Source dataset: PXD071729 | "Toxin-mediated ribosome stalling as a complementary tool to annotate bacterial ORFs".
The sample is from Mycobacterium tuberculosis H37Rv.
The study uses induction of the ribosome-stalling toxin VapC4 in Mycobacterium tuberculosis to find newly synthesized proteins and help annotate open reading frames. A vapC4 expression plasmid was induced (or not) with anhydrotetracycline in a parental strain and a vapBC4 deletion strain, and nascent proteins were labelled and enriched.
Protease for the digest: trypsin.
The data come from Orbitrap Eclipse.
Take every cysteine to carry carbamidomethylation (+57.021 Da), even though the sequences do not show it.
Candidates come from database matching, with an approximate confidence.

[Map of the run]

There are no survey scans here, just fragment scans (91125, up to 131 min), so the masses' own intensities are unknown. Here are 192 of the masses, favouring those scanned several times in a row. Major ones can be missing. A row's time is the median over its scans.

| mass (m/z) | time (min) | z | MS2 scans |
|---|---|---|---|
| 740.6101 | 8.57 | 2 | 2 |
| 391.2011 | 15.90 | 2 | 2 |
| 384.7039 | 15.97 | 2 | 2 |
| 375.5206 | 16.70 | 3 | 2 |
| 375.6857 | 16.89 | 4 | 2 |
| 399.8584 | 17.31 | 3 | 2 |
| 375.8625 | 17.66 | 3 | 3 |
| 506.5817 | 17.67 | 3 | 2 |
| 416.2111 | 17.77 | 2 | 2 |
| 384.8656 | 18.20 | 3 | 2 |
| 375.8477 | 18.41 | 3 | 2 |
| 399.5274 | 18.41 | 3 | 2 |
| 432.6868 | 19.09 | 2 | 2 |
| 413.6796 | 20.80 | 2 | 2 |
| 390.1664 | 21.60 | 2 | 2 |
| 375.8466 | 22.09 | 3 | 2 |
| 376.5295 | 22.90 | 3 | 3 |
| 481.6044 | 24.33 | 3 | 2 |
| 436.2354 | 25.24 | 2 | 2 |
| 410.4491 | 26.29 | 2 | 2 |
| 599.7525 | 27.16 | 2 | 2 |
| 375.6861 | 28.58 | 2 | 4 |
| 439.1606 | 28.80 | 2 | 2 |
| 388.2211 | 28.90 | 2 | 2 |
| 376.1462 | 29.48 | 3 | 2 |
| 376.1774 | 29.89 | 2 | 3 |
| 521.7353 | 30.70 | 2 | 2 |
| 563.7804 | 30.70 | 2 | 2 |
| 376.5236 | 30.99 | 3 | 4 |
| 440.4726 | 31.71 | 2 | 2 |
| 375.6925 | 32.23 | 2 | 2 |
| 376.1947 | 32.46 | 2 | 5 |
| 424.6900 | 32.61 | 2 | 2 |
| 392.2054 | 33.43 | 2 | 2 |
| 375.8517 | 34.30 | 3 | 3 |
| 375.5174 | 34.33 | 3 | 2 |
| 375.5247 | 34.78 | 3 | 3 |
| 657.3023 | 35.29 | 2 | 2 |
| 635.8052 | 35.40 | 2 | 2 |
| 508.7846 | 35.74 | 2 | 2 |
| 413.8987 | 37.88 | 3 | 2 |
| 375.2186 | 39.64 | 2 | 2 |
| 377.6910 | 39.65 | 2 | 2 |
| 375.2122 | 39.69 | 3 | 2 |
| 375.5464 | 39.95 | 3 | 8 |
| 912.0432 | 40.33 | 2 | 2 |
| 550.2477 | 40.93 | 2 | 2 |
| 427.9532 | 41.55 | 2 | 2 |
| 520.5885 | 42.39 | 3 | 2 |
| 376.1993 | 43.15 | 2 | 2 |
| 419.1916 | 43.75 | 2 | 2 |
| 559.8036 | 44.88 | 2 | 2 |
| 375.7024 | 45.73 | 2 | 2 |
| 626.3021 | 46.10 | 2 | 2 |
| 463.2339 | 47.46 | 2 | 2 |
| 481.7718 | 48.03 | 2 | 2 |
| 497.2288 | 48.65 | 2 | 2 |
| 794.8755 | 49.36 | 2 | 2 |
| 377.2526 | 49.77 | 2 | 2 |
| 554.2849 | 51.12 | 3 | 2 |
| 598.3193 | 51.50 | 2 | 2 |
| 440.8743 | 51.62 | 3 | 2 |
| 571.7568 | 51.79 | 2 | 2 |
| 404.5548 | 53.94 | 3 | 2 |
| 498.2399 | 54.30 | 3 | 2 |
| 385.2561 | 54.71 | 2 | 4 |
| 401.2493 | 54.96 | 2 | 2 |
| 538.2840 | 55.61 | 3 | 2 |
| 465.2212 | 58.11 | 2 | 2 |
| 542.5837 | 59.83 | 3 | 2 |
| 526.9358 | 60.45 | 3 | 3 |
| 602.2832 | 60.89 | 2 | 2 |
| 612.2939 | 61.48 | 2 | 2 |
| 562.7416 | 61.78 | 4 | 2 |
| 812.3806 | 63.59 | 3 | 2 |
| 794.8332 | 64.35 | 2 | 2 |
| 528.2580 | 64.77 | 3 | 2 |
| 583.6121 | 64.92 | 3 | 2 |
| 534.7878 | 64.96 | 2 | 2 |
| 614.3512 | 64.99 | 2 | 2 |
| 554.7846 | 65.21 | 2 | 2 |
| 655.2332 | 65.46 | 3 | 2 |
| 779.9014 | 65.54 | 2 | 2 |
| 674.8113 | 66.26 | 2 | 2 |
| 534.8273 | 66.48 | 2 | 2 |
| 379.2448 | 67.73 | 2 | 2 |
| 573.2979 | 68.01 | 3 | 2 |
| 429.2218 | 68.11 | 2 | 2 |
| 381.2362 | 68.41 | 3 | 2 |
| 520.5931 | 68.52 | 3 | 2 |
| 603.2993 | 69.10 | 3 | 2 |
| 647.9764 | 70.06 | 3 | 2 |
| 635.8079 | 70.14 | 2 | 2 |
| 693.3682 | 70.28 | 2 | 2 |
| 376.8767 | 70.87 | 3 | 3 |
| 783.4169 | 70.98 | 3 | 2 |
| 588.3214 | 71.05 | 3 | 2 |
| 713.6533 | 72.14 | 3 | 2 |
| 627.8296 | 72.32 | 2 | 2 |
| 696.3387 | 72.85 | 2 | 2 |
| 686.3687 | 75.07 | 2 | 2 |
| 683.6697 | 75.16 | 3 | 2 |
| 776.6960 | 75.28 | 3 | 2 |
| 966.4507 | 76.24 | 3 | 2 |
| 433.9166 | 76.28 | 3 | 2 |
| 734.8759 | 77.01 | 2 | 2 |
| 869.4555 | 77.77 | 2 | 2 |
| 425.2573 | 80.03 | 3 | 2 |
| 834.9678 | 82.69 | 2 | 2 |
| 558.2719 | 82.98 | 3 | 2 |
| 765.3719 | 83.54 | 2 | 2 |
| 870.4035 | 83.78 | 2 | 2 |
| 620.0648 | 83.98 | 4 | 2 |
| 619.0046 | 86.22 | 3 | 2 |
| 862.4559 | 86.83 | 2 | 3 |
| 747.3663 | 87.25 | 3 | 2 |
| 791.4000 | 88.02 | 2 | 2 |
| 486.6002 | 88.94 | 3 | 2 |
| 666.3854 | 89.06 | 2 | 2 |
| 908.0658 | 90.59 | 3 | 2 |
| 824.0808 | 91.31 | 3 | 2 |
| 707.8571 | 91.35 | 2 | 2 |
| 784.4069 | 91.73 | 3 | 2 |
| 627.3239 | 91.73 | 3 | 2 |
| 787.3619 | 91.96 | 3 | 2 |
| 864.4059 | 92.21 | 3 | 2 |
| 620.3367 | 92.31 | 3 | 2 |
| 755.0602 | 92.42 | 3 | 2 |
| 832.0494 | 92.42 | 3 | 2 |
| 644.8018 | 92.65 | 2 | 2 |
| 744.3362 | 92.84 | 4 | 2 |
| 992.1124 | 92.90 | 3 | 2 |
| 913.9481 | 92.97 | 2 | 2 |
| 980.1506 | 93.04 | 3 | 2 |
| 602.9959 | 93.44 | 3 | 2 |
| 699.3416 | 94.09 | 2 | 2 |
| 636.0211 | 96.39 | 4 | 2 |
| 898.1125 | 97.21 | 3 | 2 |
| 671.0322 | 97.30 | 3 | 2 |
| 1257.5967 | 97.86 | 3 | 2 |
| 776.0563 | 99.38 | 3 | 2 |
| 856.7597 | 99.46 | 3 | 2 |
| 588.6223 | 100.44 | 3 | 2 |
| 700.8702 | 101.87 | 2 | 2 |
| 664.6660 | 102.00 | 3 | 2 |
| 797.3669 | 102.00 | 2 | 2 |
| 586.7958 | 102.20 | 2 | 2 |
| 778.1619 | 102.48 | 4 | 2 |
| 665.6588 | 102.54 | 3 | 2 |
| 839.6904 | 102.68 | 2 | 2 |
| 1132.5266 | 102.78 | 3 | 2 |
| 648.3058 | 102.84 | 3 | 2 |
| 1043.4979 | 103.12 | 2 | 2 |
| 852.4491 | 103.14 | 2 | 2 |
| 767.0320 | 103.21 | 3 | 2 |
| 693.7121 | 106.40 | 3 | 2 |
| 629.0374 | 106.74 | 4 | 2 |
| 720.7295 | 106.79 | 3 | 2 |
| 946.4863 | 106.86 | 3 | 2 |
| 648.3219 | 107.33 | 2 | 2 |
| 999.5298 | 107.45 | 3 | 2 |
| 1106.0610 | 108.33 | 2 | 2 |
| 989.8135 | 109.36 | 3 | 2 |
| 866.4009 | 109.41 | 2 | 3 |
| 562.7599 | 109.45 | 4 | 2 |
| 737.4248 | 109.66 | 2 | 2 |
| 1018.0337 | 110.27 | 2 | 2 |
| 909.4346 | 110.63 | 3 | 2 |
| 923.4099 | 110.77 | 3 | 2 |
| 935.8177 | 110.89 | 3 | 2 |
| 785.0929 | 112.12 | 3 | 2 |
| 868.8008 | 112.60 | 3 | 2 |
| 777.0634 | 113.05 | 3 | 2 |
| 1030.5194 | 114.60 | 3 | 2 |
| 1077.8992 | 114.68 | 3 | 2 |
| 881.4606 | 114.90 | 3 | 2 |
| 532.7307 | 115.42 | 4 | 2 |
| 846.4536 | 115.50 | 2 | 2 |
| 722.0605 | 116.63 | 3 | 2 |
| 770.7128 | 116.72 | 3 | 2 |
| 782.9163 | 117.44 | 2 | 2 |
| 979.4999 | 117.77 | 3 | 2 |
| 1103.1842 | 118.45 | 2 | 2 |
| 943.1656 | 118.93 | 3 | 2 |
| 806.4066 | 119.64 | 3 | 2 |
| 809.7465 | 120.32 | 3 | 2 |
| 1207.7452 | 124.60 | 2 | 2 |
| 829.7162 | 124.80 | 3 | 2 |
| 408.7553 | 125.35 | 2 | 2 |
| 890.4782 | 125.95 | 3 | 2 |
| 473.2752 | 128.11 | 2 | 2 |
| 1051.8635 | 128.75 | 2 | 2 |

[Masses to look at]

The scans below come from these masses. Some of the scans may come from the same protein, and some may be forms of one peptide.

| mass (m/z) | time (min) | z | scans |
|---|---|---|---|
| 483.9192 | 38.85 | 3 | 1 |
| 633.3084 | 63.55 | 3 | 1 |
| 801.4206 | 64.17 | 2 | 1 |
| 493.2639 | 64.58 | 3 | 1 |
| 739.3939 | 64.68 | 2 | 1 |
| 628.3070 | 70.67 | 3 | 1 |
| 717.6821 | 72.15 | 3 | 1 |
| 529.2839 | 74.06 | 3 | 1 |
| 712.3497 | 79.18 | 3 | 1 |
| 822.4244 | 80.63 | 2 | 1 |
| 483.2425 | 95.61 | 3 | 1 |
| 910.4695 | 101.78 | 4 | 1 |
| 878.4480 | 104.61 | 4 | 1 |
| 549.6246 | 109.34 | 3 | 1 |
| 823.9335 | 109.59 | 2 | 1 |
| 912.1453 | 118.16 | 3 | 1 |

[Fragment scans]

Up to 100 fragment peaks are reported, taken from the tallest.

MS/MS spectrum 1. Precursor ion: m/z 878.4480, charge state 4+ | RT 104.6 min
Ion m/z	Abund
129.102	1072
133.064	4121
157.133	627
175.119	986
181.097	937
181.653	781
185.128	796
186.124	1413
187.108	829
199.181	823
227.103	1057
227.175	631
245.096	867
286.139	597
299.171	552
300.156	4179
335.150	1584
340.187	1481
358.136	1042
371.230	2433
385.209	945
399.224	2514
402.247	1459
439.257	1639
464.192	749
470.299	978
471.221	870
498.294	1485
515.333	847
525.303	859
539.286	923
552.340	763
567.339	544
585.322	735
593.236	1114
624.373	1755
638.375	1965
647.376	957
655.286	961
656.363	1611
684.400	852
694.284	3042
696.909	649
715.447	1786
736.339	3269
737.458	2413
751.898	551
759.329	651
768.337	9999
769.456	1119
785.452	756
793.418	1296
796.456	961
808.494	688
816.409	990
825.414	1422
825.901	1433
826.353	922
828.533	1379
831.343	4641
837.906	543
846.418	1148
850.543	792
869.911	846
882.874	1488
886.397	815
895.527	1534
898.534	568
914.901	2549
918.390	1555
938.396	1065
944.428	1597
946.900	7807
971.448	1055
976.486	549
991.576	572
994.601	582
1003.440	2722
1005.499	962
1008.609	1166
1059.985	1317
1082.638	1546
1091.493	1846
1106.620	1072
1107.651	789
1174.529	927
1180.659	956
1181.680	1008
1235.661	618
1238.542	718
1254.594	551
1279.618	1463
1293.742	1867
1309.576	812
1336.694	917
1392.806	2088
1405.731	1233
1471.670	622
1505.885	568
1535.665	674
Peptide: LADVVSAIGKPELVIIGANDPEAM[+15.9949]FLHTEECR (99%)
Annotation: 768.34 -> y12(2+), 946.90 -> y16(2+), 831.34 -> y6, 300.16 -> b3, 736.34 -> y12-CH4SO(2+), 694.28 -> y5, 1003.44 -> y17(2+), 914.90 -> y16-CH4SO(2+), 399.22 -> b4, 371.23 -> a4, 1392.81 -> b14, 638.38 -> b13-H2O(2+), 1293.74 -> b13, 1091.49 -> y8, 439.26 -> int. PELV, 656.36 -> b7, 944.43 -> y7, 335.15 -> y2, 918.39 -> y15(2+), 882.87 -> y14(2+), 498.29 -> b5, 340.19 -> int. PEL, 186.12 -> int. GK, 1059.99 -> y18(2+), 593.24 -> y4, 227.10 -> int. PE, 971.45 -> y17-CH4SO(2+), 358.14 -> int. GAND, 175.12 -> y1, 470.30 -> a5, 655.29 -> y10(2+), 647.38 -> b13(2+), 1180.66 -> b12, 385.21 -> int. ADVV, 1174.53 -> y9-CH4SO, 187.11 -> int. VS, 199.18 -> int. II-CO, 1309.58 -> y10, 185.13 -> b2, 552.34 -> int. PELVI, 464.19 -> y3, 585.32 -> b6, 1238.54 -> y9, 1535.67 -> y12, 759.33 -> y12-H2O(2+), 696.91 -> b14(2+), 227.18 -> int. II, 157.13 -> a2, 1471.67 -> y12-CH4SO, 286.14 -> int. ADV, 1505.89 -> b15

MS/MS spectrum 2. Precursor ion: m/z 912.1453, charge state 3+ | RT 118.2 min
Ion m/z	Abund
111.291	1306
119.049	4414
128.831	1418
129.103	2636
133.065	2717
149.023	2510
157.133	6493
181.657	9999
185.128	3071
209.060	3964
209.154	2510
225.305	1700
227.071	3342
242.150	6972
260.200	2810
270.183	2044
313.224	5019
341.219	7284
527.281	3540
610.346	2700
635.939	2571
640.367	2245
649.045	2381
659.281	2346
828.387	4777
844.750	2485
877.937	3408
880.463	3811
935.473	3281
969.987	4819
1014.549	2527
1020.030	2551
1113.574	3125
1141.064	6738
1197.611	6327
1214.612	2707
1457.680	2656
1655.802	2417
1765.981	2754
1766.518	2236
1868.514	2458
Peptide: AIGVLGGEVALVGAAGADFADYRDWLK (90%)
Annotation: 341.22 -> b4, 242.15 -> b3, 1141.06 -> y22(2+), 157.13 -> a2, 1197.61 -> y23(2+), 313.22 -> a4, 969.99 -> y18(2+), 828.39 -> y15(2+), 880.46 -> y6, 877.94 -> y16(2+), 185.13 -> b2, 260.20 -> y2, 129.10 -> y1-H2O, 1655.80 -> y15, 270.18 -> int. IGV

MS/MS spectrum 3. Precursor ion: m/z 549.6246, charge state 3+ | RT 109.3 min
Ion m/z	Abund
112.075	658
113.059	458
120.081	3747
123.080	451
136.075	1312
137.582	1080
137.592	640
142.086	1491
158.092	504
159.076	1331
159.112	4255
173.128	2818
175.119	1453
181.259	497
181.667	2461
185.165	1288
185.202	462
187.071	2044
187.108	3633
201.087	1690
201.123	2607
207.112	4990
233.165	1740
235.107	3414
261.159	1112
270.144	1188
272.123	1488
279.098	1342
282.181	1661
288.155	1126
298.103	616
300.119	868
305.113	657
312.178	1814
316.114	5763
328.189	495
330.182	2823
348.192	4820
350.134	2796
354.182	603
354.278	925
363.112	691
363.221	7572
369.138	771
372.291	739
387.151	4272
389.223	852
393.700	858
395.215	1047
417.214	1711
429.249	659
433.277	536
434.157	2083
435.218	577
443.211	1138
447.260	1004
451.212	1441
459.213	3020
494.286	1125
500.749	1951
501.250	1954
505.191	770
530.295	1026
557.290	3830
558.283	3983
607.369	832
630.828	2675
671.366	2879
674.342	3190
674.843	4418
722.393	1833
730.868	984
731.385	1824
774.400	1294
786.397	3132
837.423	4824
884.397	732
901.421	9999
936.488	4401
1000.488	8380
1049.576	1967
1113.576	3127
Peptide: VSLSFLVDDLVM[+15.9949]HR (99%)
Annotation: 901.42 -> y7, 1000.49 -> y8, 837.42 -> y7-CH4SO, 348.19 -> int. LSF, 674.84 -> y11(2+) 13C, 936.49 -> y8-CH4SO, 159.11 -> a2, 558.28 -> y4, 557.29 -> y9(2+), 120.08 -> imm(F), 187.11 -> b2, 674.34 -> y11(2+), 786.40 -> y6, 1113.58 -> y9, 459.21 -> y3, 671.37 -> y5, 330.18 -> int. LSF-H2O, 630.83 -> y10(2+), 1049.58 -> y9-CH4SO, 501.25 -> y8(2+) 13C, 500.75 -> y8(2+), 722.39 -> y6-CH4SO, 312.18 -> y2, 282.18 -> b3-H2O, 175.12 -> y1, 451.21 -> y7(2+), 774.40 -> y13(2+), 270.14 -> int. SLS-H2O, 443.21 -> int. LVDD, 288.16 -> int. SLS, 494.29 -> y4-CH4SO, 395.22 -> y3-CH4SO, 447.26 -> int. SFLV, 393.70 -> y6(2+), 607.37 -> y5-CH4SO, 884.40 -> y7-NH3, 158.09 -> y1-NH3, 328.19 -> int. LVD

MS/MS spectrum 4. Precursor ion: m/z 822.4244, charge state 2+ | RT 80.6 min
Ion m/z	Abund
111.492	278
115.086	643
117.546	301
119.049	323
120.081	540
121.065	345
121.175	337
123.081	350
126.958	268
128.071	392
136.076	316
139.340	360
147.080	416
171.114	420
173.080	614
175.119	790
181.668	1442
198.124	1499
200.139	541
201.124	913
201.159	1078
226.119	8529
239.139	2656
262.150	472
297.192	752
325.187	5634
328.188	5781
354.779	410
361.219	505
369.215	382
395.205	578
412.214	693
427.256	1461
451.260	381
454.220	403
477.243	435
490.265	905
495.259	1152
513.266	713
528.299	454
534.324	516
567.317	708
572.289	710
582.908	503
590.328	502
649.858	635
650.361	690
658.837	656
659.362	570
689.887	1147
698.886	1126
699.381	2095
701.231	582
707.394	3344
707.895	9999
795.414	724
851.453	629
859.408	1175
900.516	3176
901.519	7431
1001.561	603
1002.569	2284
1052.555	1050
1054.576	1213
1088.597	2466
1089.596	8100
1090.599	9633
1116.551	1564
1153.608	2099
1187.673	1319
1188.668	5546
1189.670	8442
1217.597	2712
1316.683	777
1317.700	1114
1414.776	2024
Peptide: [+42.0106]-TIAVTGSIATDHLM[+15.9949]R (90%)
Annotation: 328.19 -> b3, 1217.60 -> y11, 239.14 -> b2-H2O, 1116.55 -> y10, 427.26 -> b4, 859.41 -> y7, 1052.56 -> y10-CH4SO, 175.12 -> y1, 795.41 -> y7-CH4SO, 567.32 -> b6-H2O, 658.84 -> y12(2+), 528.30 -> b5

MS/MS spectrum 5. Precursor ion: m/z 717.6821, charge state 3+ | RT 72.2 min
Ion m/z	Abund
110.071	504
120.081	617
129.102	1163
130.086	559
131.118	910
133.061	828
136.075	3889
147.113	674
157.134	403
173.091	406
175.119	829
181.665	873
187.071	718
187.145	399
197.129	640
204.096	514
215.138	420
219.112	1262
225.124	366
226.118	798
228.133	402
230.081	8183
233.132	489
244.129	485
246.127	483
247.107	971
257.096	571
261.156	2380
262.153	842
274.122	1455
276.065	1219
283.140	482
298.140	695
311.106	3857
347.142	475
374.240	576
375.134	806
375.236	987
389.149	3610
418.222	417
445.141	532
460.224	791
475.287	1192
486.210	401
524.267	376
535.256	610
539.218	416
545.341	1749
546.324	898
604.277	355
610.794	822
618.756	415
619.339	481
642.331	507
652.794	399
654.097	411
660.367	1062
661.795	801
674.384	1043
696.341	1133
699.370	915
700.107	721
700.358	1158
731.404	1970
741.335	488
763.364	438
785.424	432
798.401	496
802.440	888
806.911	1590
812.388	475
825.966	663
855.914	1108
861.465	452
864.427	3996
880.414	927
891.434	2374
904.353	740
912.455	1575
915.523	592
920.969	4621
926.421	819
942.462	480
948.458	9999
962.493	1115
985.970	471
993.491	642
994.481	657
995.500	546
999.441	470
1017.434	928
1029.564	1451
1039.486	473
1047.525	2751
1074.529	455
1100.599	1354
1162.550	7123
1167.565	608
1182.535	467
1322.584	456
Peptide: YM[+15.9949]IDFNNHANLQQATINK (99%)
Annotation: 920.97 -> y16(2+), 864.43 -> y15(2+), 136.08 -> imm(Y), 311.11 -> b2, 261.16 -> y2, 806.91 -> y14(2+), 912.46 -> y16-NH3(2+), 1029.56 -> y9, 1100.60 -> y10, 475.29 -> y4, 129.10 -> y1-H2O, 855.91 -> y15-NH3(2+), 674.38 -> y6, 247.11 -> b2-CH4SO, 546.32 -> y5, 802.44 -> y7, 147.11 -> y1, 994.48 -> y17(2+), 120.08 -> imm(F), 915.52 -> y8, 374.24 -> y3, 130.09 -> y1-NH3, 110.07 -> imm(H), 798.40 -> y14-NH3(2+), 244.13 -> y2-NH3, 619.34 -> y11(2+), 985.97 -> y17-NH3(2+), 785.42 -> y7-NH3, 539.22 -> b4, 618.76 -> b10(2+)
Probably co-isolated: LCDVGCADGLLSR/2 at m/z 718.34, with 175.12 -> y1, 262.15 -> y2, 274.12 -> b2, 375.24 -> y3, 389.15 -> b3, 545.34 -> y5, 660.37 -> y6, 731.40 -> y7, 891.43 -> y8, 948.46 -> y9, 1047.53 -> y10, 1162.55 -> y11, 1322.58 -> y12

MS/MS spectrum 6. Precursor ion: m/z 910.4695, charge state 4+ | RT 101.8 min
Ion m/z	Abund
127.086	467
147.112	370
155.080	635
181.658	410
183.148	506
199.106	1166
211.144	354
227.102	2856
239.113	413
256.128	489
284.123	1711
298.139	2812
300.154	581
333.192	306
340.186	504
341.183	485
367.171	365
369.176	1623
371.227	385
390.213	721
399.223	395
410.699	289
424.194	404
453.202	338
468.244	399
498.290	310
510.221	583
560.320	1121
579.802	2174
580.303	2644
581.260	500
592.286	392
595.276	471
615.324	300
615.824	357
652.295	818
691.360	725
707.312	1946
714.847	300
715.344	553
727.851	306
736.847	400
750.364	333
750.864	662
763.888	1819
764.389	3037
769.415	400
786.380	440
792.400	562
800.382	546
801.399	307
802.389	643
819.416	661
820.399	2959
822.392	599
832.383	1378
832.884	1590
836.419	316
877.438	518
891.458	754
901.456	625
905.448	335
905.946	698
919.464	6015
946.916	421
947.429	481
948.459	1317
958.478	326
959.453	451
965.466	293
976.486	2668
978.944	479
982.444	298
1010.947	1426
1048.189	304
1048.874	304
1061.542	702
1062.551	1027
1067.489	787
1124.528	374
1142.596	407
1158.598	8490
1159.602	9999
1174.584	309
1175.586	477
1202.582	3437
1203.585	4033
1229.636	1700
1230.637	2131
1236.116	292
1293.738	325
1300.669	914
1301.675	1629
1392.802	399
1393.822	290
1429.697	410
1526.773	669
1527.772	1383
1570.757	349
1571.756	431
Relative to scan 1, the neutral mass is about 128.09 Da heavier. Recurring here: scan 1's b3, b4, b5, b13 and b14. Moved by the same mass, divided by the ion's charge: that scan's y3 to 592.29 (y4 here), y12(2+) to 832.38 (y13(2+) here), y14(2+) to 946.92 (y15(2+) here), y15(2+) to 982.44 (y16(2+) here), y16(2+) to 1010.95 (y17(2+) here).
Peptide: LADVVSAIGKPELVIIGANDPEAM[+15.9949]FLHTEECRK (90%)
Annotation: 820.40 -> y21(3+), 832.88 -> y13(2+) 13C, 1010.95 -> y17(2+), 1527.77 -> y27(2+), 832.38 -> y13(2+), 1067.49 -> y18(2+), 300.15 -> b3, 800.38 -> y13-CH4SO(2+), 978.94 -> y17-CH4SO(2+), 946.92 -> y15(2+), 1392.80 -> b14, 399.22 -> b4, 592.29 -> y4, 371.23 -> a4, 147.11 -> y1, 1293.74 -> b13, 498.29 -> b5, 982.44 -> y16(2+)
Probably co-isolated: THGAGPADLVGPEPEAAPLEQMGLGWK/3 at m/z 910.12, with 239.11 -> b2, 333.19 -> y2, 367.17 -> b4, 390.21 -> y3, 424.19 -> b5, 560.32 -> y5, 691.36 -> y6, 707.31 -> b8, 819.42 -> y7, 919.46 -> b10, 948.46 -> y8, 976.49 -> b11, 1061.54 -> y9, 1158.60 -> y10, 1202.58 -> b13, 1229.64 -> y11, 1300.67 -> y12, 1526.77 -> y14, 1570.76 -> b17

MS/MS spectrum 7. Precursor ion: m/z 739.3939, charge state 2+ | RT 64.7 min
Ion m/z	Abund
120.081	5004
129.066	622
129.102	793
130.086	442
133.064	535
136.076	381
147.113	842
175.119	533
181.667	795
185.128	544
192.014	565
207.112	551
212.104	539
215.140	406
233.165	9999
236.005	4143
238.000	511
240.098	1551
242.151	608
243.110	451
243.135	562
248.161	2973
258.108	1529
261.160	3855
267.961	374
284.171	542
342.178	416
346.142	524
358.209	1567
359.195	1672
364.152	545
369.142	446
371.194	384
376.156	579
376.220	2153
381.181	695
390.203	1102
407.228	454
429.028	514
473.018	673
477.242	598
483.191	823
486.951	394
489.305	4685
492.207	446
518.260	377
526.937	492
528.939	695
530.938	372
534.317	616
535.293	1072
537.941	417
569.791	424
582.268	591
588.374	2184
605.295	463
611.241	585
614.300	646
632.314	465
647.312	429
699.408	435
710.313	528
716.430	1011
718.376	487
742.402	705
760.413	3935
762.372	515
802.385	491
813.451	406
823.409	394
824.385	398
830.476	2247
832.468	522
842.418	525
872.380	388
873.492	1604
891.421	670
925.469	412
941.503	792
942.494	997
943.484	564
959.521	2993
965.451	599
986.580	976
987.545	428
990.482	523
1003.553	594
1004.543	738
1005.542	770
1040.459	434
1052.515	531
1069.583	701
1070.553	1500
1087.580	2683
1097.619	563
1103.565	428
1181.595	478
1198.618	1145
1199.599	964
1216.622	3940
Peptide: FSEQLLPEHLHK (95%)
Annotation: 120.08 -> imm(F), 760.41 -> y6, 873.49 -> y7, 986.58 -> y8, 147.11 -> y1, 129.10 -> y1-H2O, 742.40 -> y6-H2O, 534.32 -> y4, 1097.62 -> y9-NH3, 207.11 -> a2, 364.15 -> b3, 284.17 -> y2, 346.14 -> b3-H2O, 718.38 -> b6, 605.30 -> b5, 492.21 -> b4, 130.09 -> y1-NH3
Probably co-isolated: FLEQQNQVLETK/2 at m/z 738.89, with 248.16 -> y2, 261.16 -> b2, 390.20 -> b3, 518.26 -> b4, 959.52 -> y8, 1087.58 -> y9, 1216.62 -> y10

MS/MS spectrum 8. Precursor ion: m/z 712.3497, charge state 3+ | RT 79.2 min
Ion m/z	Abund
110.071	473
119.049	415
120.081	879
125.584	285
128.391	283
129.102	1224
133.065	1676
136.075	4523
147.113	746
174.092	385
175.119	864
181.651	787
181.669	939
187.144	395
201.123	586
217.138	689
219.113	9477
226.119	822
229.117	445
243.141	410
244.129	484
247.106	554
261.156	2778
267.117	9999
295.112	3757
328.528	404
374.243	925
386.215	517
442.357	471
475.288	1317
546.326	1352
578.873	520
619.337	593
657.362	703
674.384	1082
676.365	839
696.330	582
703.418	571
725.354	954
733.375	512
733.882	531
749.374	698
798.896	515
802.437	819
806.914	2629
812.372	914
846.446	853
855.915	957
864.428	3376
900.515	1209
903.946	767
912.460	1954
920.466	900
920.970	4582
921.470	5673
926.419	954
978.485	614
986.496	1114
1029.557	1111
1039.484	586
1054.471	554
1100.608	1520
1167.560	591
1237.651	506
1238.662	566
Relative to scan 5, the neutral mass is about 16.00 Da lighter. Recurring here: that scan's y5, y6, y7, y10, y11(2+), y14(2+), y15(2+) and y16(2+). Moved by the same mass, divided by the ion's charge: that scan's b2 to 295.11, y17(2+) to 986.50.
Peptide: YMIDFNNHANLQQATINK (99%)
Annotation: 267.12 -> a2, 921.47 -> y16(2+) 13C, 920.97 -> y16(2+), 136.08 -> imm(Y), 295.11 -> b2, 864.43 -> y15(2+), 261.16 -> y2, 806.91 -> y14(2+), 912.46 -> y16-NH3(2+), 1100.61 -> y10, 546.33 -> y5, 475.29 -> y4, 129.10 -> y1-H2O, 986.50 -> y17(2+), 674.38 -> y6, 855.92 -> y15-NH3(2+), 374.24 -> y3, 120.08 -> imm(F), 676.37 -> y12(2+), 802.44 -> y7, 147.11 -> y1, 657.36 -> y6-NH3, 619.34 -> y11(2+), 201.12 -> int. ID-CO, 733.88 -> y13(2+) 13C, 733.38 -> y13(2+), 244.13 -> y2-NH3, 110.07 -> imm(H), 229.12 -> int. ID

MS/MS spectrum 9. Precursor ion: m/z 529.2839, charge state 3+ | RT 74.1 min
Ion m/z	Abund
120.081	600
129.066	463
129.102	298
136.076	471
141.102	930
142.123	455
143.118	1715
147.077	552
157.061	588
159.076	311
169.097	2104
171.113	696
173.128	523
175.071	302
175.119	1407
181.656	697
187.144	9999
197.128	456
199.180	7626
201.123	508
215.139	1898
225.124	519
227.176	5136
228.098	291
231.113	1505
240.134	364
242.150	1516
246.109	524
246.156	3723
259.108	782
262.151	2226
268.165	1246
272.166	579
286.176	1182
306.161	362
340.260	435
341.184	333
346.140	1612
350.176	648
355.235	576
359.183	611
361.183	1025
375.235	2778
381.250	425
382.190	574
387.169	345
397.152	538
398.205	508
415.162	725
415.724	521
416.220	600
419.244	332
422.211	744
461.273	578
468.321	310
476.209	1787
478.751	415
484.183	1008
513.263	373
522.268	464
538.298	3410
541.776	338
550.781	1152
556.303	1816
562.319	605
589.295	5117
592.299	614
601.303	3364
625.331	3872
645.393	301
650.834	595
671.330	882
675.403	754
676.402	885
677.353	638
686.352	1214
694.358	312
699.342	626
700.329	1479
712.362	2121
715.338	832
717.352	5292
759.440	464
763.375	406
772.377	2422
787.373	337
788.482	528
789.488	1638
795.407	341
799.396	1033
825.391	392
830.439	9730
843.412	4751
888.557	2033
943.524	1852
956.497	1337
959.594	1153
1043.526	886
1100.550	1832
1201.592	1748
Peptide: TIAVTGSIATDHLMR (99%)
Annotation: 187.14 -> a2, 843.41 -> y7, 601.30 -> y11(2+), 772.38 -> y6, 215.14 -> b2, 1100.55 -> y10, 556.30 -> y4, 1201.59 -> y11, 175.12 -> y1, 956.50 -> y8, 268.17 -> b3-H2O, 686.35 -> y13(2+), 286.18 -> b3, 550.78 -> y10(2+), 1043.53 -> y9, 671.33 -> y5, 422.21 -> y7(2+), 677.35 -> y13-H2O(2+), 592.30 -> y11-H2O(2+), 650.83 -> y12(2+), 382.19 -> int. HLM, 246.11 -> int. TGS, 522.27 -> y9(2+), 197.13 -> b2-H2O, 478.75 -> y8(2+), 513.26 -> y9-H2O(2+), 306.16 -> y2, 541.78 -> y10-H2O(2+), 419.24 -> y3, 228.10 -> int. TGS-H2O

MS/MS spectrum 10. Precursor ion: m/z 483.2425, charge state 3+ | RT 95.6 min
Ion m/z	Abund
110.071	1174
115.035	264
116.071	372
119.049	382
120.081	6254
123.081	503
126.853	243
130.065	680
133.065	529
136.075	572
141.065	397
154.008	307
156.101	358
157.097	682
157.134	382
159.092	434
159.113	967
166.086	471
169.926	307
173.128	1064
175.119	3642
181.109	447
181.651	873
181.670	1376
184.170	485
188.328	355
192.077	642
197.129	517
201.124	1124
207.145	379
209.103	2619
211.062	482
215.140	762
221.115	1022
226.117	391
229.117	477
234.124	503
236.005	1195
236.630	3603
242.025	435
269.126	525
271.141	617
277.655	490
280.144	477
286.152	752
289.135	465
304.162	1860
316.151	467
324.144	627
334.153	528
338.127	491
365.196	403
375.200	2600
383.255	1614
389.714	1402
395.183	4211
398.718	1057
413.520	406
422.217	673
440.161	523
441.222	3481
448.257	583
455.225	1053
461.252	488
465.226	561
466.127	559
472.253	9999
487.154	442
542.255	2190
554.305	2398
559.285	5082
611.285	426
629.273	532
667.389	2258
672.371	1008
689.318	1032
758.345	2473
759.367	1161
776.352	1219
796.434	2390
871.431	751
Peptide: AHWFFSLSPAER (99%)
Annotation: 472.25 -> y4, 120.08 -> imm(F), 559.29 -> y5, 395.18 -> b3, 175.12 -> y1, 236.63 -> y4(2+), 209.10 -> b2, 375.20 -> y3, 758.35 -> b6-H2O, 542.26 -> b4, 304.16 -> y2, 776.35 -> b6, 110.07 -> imm(H), 201.12 -> int. SL, 173.13 -> int. SL-CO, 455.23 -> y4-NH3, 689.32 -> b5, 672.37 -> y6, 286.15 -> y2-H2O, 871.43 -> b7-H2O, 324.14 -> int. HW, 271.14 -> y5-H2O(2+), 334.15 -> int. WF, 280.14 -> y5(2+), 181.11 -> a2, 159.09 -> imm(W)

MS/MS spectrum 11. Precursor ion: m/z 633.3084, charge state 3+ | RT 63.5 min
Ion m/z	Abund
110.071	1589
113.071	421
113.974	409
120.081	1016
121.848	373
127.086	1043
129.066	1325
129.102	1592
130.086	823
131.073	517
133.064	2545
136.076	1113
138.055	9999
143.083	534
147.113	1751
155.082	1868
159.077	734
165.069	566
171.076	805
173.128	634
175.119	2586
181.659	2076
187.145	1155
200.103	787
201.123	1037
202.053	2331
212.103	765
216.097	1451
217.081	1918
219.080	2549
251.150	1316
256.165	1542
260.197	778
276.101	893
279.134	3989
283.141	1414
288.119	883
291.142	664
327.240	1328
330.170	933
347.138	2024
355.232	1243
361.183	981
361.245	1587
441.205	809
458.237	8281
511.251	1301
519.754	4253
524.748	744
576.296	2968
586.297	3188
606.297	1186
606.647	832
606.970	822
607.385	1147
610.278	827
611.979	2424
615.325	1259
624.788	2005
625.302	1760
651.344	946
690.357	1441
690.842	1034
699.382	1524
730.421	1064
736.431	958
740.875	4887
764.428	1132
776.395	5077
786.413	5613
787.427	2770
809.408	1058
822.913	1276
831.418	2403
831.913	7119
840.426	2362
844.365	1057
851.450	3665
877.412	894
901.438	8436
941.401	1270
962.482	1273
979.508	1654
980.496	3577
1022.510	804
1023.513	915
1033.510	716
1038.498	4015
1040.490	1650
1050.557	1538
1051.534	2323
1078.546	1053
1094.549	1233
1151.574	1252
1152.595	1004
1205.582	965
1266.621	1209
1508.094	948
Peptide: AM[+15.9949]QATIDLHDSLQPGER (99%)
Annotation: 901.44 -> y8, 458.24 -> y4, 831.91 -> y15-NH3(2+), 786.41 -> y7, 776.40 -> y14(2+), 740.88 -> y13(2+), 519.75 -> y9(2+), 1038.50 -> y9, 586.30 -> y5, 576.30 -> y10(2+), 175.12 -> y1, 219.08 -> b2, 611.98 -> parent-CH4SO(3+), 831.42 -> y15-H2O(2+), 840.43 -> y15(2+), 347.14 -> b3, 155.08 -> b2-CH4SO, 625.30 -> y11-NH3(2+), 110.07 -> imm(H), 699.38 -> y6, 690.36 -> y12(2+), 283.14 -> b3-CH4SO, 251.15 -> int. LH, 1151.57 -> y10, 1266.62 -> y11, 201.12 -> int. SL, 361.18 -> y3, 330.17 -> int. TID, 276.10 -> int. M[+15.9949]Q, 441.21 -> y4-NH3, 200.10 -> int. QA, 173.13 -> int. SL-CO

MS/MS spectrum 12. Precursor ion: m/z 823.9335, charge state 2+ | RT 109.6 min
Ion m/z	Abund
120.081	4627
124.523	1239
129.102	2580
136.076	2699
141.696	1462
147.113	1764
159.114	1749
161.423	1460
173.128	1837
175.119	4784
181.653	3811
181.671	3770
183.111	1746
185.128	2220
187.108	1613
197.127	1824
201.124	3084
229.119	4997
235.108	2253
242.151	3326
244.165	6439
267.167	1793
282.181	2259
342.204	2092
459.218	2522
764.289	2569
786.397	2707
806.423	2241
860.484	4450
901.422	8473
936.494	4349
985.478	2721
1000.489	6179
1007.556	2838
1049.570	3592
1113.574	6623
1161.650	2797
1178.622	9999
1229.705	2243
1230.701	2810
The same neutral mass as scan 3, at another charge and at about the same time. The peaks in common include that scan's b2, y1, y3, y6, y7, y8 and y9.
Peptide: VSLSFLVDDLVM[+15.9949]HR (99%)
Annotation: 901.42 -> y7, 1113.57 -> y9, 1000.49 -> y8, 175.12 -> y1, 120.08 -> imm(F), 936.49 -> y8-CH4SO, 1049.57 -> y9-CH4SO, 786.40 -> y6, 459.22 -> y3, 282.18 -> b3-H2O, 159.11 -> a2, 187.11 -> b2
Probably co-isolated: IDLQGNFFDAIGLPK/2 at m/z 824.44, with 147.11 -> y1, 229.12 -> b2, 244.17 -> y2, 342.20 -> b3, 860.48 -> y8, 1007.56 -> y9, 1178.62 -> y11

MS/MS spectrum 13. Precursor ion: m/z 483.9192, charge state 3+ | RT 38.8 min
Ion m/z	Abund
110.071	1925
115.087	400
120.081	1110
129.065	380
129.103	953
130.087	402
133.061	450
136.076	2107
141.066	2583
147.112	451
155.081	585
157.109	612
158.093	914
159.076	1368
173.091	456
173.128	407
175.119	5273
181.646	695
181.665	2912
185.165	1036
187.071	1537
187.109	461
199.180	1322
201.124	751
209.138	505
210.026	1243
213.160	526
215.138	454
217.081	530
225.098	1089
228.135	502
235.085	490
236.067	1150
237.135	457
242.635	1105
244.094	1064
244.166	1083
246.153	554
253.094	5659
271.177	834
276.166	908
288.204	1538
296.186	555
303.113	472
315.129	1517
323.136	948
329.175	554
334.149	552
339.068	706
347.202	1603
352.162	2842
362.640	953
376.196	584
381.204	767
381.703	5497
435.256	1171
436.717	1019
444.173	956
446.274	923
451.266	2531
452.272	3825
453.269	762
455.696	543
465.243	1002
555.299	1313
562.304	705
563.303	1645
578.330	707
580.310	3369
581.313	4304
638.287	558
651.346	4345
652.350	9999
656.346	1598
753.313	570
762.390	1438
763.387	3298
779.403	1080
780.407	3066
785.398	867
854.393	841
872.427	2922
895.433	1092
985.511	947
Peptide: DHVLISETAHTAR (99%)
Annotation: 253.09 -> b2, 175.12 -> y1, 872.43 -> y8, 352.16 -> b3, 110.07 -> imm(H), 347.20 -> y3, 656.35 -> y6, 555.30 -> y5, 242.64 -> y4(2+), 225.10 -> a2, 436.72 -> y8(2+), 465.24 -> b4, 985.51 -> y9, 158.09 -> y1-NH3, 785.40 -> y7, 578.33 -> b5, 157.11 -> y1-H2O, 246.15 -> y2, 334.15 -> b3-H2O, 235.09 -> b2-H2O

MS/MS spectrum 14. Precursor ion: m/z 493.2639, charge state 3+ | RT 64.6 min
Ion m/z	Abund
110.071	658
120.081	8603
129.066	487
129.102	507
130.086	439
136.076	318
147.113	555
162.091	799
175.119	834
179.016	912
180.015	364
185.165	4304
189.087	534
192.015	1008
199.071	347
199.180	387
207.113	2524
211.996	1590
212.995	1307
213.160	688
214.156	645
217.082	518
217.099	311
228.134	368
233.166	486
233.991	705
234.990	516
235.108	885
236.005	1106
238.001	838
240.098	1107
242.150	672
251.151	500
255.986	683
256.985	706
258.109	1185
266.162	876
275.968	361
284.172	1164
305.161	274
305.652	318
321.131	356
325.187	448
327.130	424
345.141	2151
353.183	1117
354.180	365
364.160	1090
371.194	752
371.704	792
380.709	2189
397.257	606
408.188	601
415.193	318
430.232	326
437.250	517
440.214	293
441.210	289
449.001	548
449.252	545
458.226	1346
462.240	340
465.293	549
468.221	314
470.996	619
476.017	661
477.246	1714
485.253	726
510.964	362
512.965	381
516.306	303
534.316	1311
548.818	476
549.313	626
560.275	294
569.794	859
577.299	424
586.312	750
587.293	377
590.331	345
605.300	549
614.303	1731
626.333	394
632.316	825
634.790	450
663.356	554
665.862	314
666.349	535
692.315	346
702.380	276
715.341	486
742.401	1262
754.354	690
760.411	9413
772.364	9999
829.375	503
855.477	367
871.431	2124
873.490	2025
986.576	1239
The same neutral mass as scan 7, in a different charge state and at about the same time. Recurring here: scan 7's b5, y1, y2, y4, y6, y7 and y8.
Peptide: FSEQLLPEHLHK (99%)
Annotation: 760.41 -> y6, 120.08 -> imm(F), 207.11 -> a2, 380.71 -> y6(2+), 345.14 -> int. SEQ, 873.49 -> y7, 614.30 -> int. PEHLH, 477.25 -> int. LPEH, 458.23 -> int. SEQL, 534.32 -> y4, 742.40 -> y6-H2O, 986.58 -> y8, 284.17 -> y2, 353.18 -> int. EQL-H2O, 364.16 -> int. PEH, 235.11 -> b2, 266.16 -> y2-H2O, 371.70 -> y6-H2O(2+), 371.19 -> int. EQL, 110.07 -> imm(H), 549.31 -> y9-NH3(2+), 397.26 -> y3, 147.11 -> y1, 663.36 -> y5, 605.30 -> b5, 437.25 -> y7(2+), 129.10 -> y1-H2O, 548.82 -> y9-H2O(2+), 130.09 -> y1-NH3, 327.13 -> int. SEQ-H2O, 577.30 -> a5, 855.48 -> y7-H2O, 665.86 -> y11(2+), 217.10 -> b2-H2O, 516.31 -> y4-H2O

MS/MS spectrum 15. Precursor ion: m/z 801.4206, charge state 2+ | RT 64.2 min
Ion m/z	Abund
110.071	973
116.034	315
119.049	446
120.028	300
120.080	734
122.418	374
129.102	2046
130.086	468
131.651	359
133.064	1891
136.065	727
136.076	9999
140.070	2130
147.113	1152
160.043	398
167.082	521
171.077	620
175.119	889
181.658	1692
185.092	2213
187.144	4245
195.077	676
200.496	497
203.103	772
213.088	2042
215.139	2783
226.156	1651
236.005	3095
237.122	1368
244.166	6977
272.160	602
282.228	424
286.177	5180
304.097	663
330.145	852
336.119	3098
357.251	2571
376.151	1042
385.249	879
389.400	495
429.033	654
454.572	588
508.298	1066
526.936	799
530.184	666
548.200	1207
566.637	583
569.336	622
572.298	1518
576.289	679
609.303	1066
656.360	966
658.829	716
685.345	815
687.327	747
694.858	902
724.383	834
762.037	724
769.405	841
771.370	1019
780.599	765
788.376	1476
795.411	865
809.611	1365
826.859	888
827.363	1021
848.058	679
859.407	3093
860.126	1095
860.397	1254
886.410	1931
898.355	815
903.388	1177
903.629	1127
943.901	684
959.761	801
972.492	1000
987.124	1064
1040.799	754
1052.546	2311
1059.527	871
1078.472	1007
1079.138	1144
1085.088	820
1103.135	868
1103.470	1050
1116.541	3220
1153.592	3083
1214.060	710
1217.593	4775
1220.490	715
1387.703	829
Against scan 9, this peptide measures about 16.00 Da heavier. Recurring here: that scan's b2, b3 and y1. Shifted by that mass: that scan's y4 to 572.30, y5 to 687.33, y6 to 788.38, y7 to 859.41, y8 to 972.49.
Peptide: TIAVTGSIATDHLM[+15.9949]R (99%)
Annotation: 286.18 -> b3, 1217.59 -> y11, 187.14 -> a2, 1116.54 -> y10, 859.41 -> y7, 1153.59 -> y11-CH4SO, 215.14 -> b2, 357.25 -> a4, 1052.55 -> y10-CH4SO, 572.30 -> y4, 788.38 -> y6, 609.30 -> y11(2+), 508.30 -> y4-CH4SO, 972.49 -> y8, 110.07 -> imm(H), 175.12 -> y1, 385.25 -> b4, 1059.53 -> y9, 795.41 -> y7-CH4SO, 1387.70 -> y13, 685.35 -> y13-H2O(2+), 687.33 -> y5, 658.83 -> y12(2+), 272.16 -> int. AVT

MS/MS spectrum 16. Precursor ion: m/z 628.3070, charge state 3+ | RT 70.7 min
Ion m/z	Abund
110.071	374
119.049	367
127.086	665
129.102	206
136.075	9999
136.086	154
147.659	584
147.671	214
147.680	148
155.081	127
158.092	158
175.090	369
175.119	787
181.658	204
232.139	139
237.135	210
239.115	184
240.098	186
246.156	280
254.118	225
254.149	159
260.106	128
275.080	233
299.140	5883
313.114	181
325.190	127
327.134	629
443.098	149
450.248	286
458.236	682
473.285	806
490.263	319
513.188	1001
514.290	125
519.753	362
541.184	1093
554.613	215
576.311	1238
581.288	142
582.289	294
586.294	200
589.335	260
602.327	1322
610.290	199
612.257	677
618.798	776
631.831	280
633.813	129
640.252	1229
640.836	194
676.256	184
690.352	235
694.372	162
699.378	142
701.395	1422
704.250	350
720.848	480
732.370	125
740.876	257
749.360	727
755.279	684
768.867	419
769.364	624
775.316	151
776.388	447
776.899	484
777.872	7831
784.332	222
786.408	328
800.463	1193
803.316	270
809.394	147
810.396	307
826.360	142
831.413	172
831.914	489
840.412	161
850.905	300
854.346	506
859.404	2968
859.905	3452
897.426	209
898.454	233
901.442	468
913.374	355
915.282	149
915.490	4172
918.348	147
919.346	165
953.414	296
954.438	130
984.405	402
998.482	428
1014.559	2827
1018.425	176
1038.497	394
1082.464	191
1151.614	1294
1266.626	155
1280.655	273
Peptide: AMQATIDLHDSLQPGER as its M+1 isotope (85%)
Annotation: 175.12 -> y1, 458.24 -> y4, 831.91 -> y15-NH3(2+), 901.44 -> y8, 776.39 -> y14(2+), 1038.50 -> y9, 110.07 -> imm(H), 175.09 -> a2, 519.75 -> y9(2+), 786.41 -> y7, 740.88 -> y13(2+), 690.35 -> y12(2+), 897.43 -> y16-NH3(2+), 586.29 -> y5, 831.41 -> y15-H2O(2+), 840.41 -> y15(2+), 158.09 -> y1-NH3, 1266.63 -> y11, 699.38 -> y6, 633.81 -> y11(2+), 732.37 -> y13-NH3(2+)

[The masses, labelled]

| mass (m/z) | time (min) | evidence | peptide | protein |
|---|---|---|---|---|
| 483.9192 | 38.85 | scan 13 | DHVLISETAHTAR | adoK |
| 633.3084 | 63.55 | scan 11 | AM[+15.9949]QATIDLHDSLQPGER | yajC |
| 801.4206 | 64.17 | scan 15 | TIAVTGSIATDHLM[+15.9949]R | adoK |
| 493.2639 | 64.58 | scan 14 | FSEQLLPEHLHK | adoK |
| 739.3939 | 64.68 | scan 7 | FSEQLLPEHLHK | adoK |
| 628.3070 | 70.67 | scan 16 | AMQATIDLHDSLQPGER as its M+1 isotope | yajC |
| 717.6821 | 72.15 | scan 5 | YM[+15.9949]IDFNNHANLQQATINK | Conserved protein (O53740) |
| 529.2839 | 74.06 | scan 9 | TIAVTGSIATDHLMR | adoK |
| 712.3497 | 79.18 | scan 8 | YMIDFNNHANLQQATINK | Conserved protein (O53740) |
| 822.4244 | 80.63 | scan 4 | [+42.0106]-TIAVTGSIATDHLM[+15.9949]R | adoK |
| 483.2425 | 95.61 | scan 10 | AHWFFSLSPAER | Conserved protein (O53740) |
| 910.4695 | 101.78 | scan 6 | LADVVSAIGKPELVIIGANDPEAM[+15.9949]FLHTEECRK | adoK |
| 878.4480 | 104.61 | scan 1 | LADVVSAIGKPELVIIGANDPEAM[+15.9949]FLHTEECR | adoK |
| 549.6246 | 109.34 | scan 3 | VSLSFLVDDLVM[+15.9949]HR | adoK |
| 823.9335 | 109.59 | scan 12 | VSLSFLVDDLVM[+15.9949]HR | adoK |
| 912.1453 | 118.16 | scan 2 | AIGVLGGEVALVGAAGADFADYRDWLK | adoK |

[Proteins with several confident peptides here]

- Scans 1, 2, 3, 4, 6, 7, 9, 12, 13, 14 and 15: 7 peptides of Adenosine kinase (adoK, P9WID5). These scans cover residues 2-16, 21-46, 56-82, 89-101 and 129-161 of its 324 residues.
- Scans 5, 8 and 10: 2 peptides of Conserved protein (Rv0455c, O53740). These scans cover residues 67-96 of its 148 residues.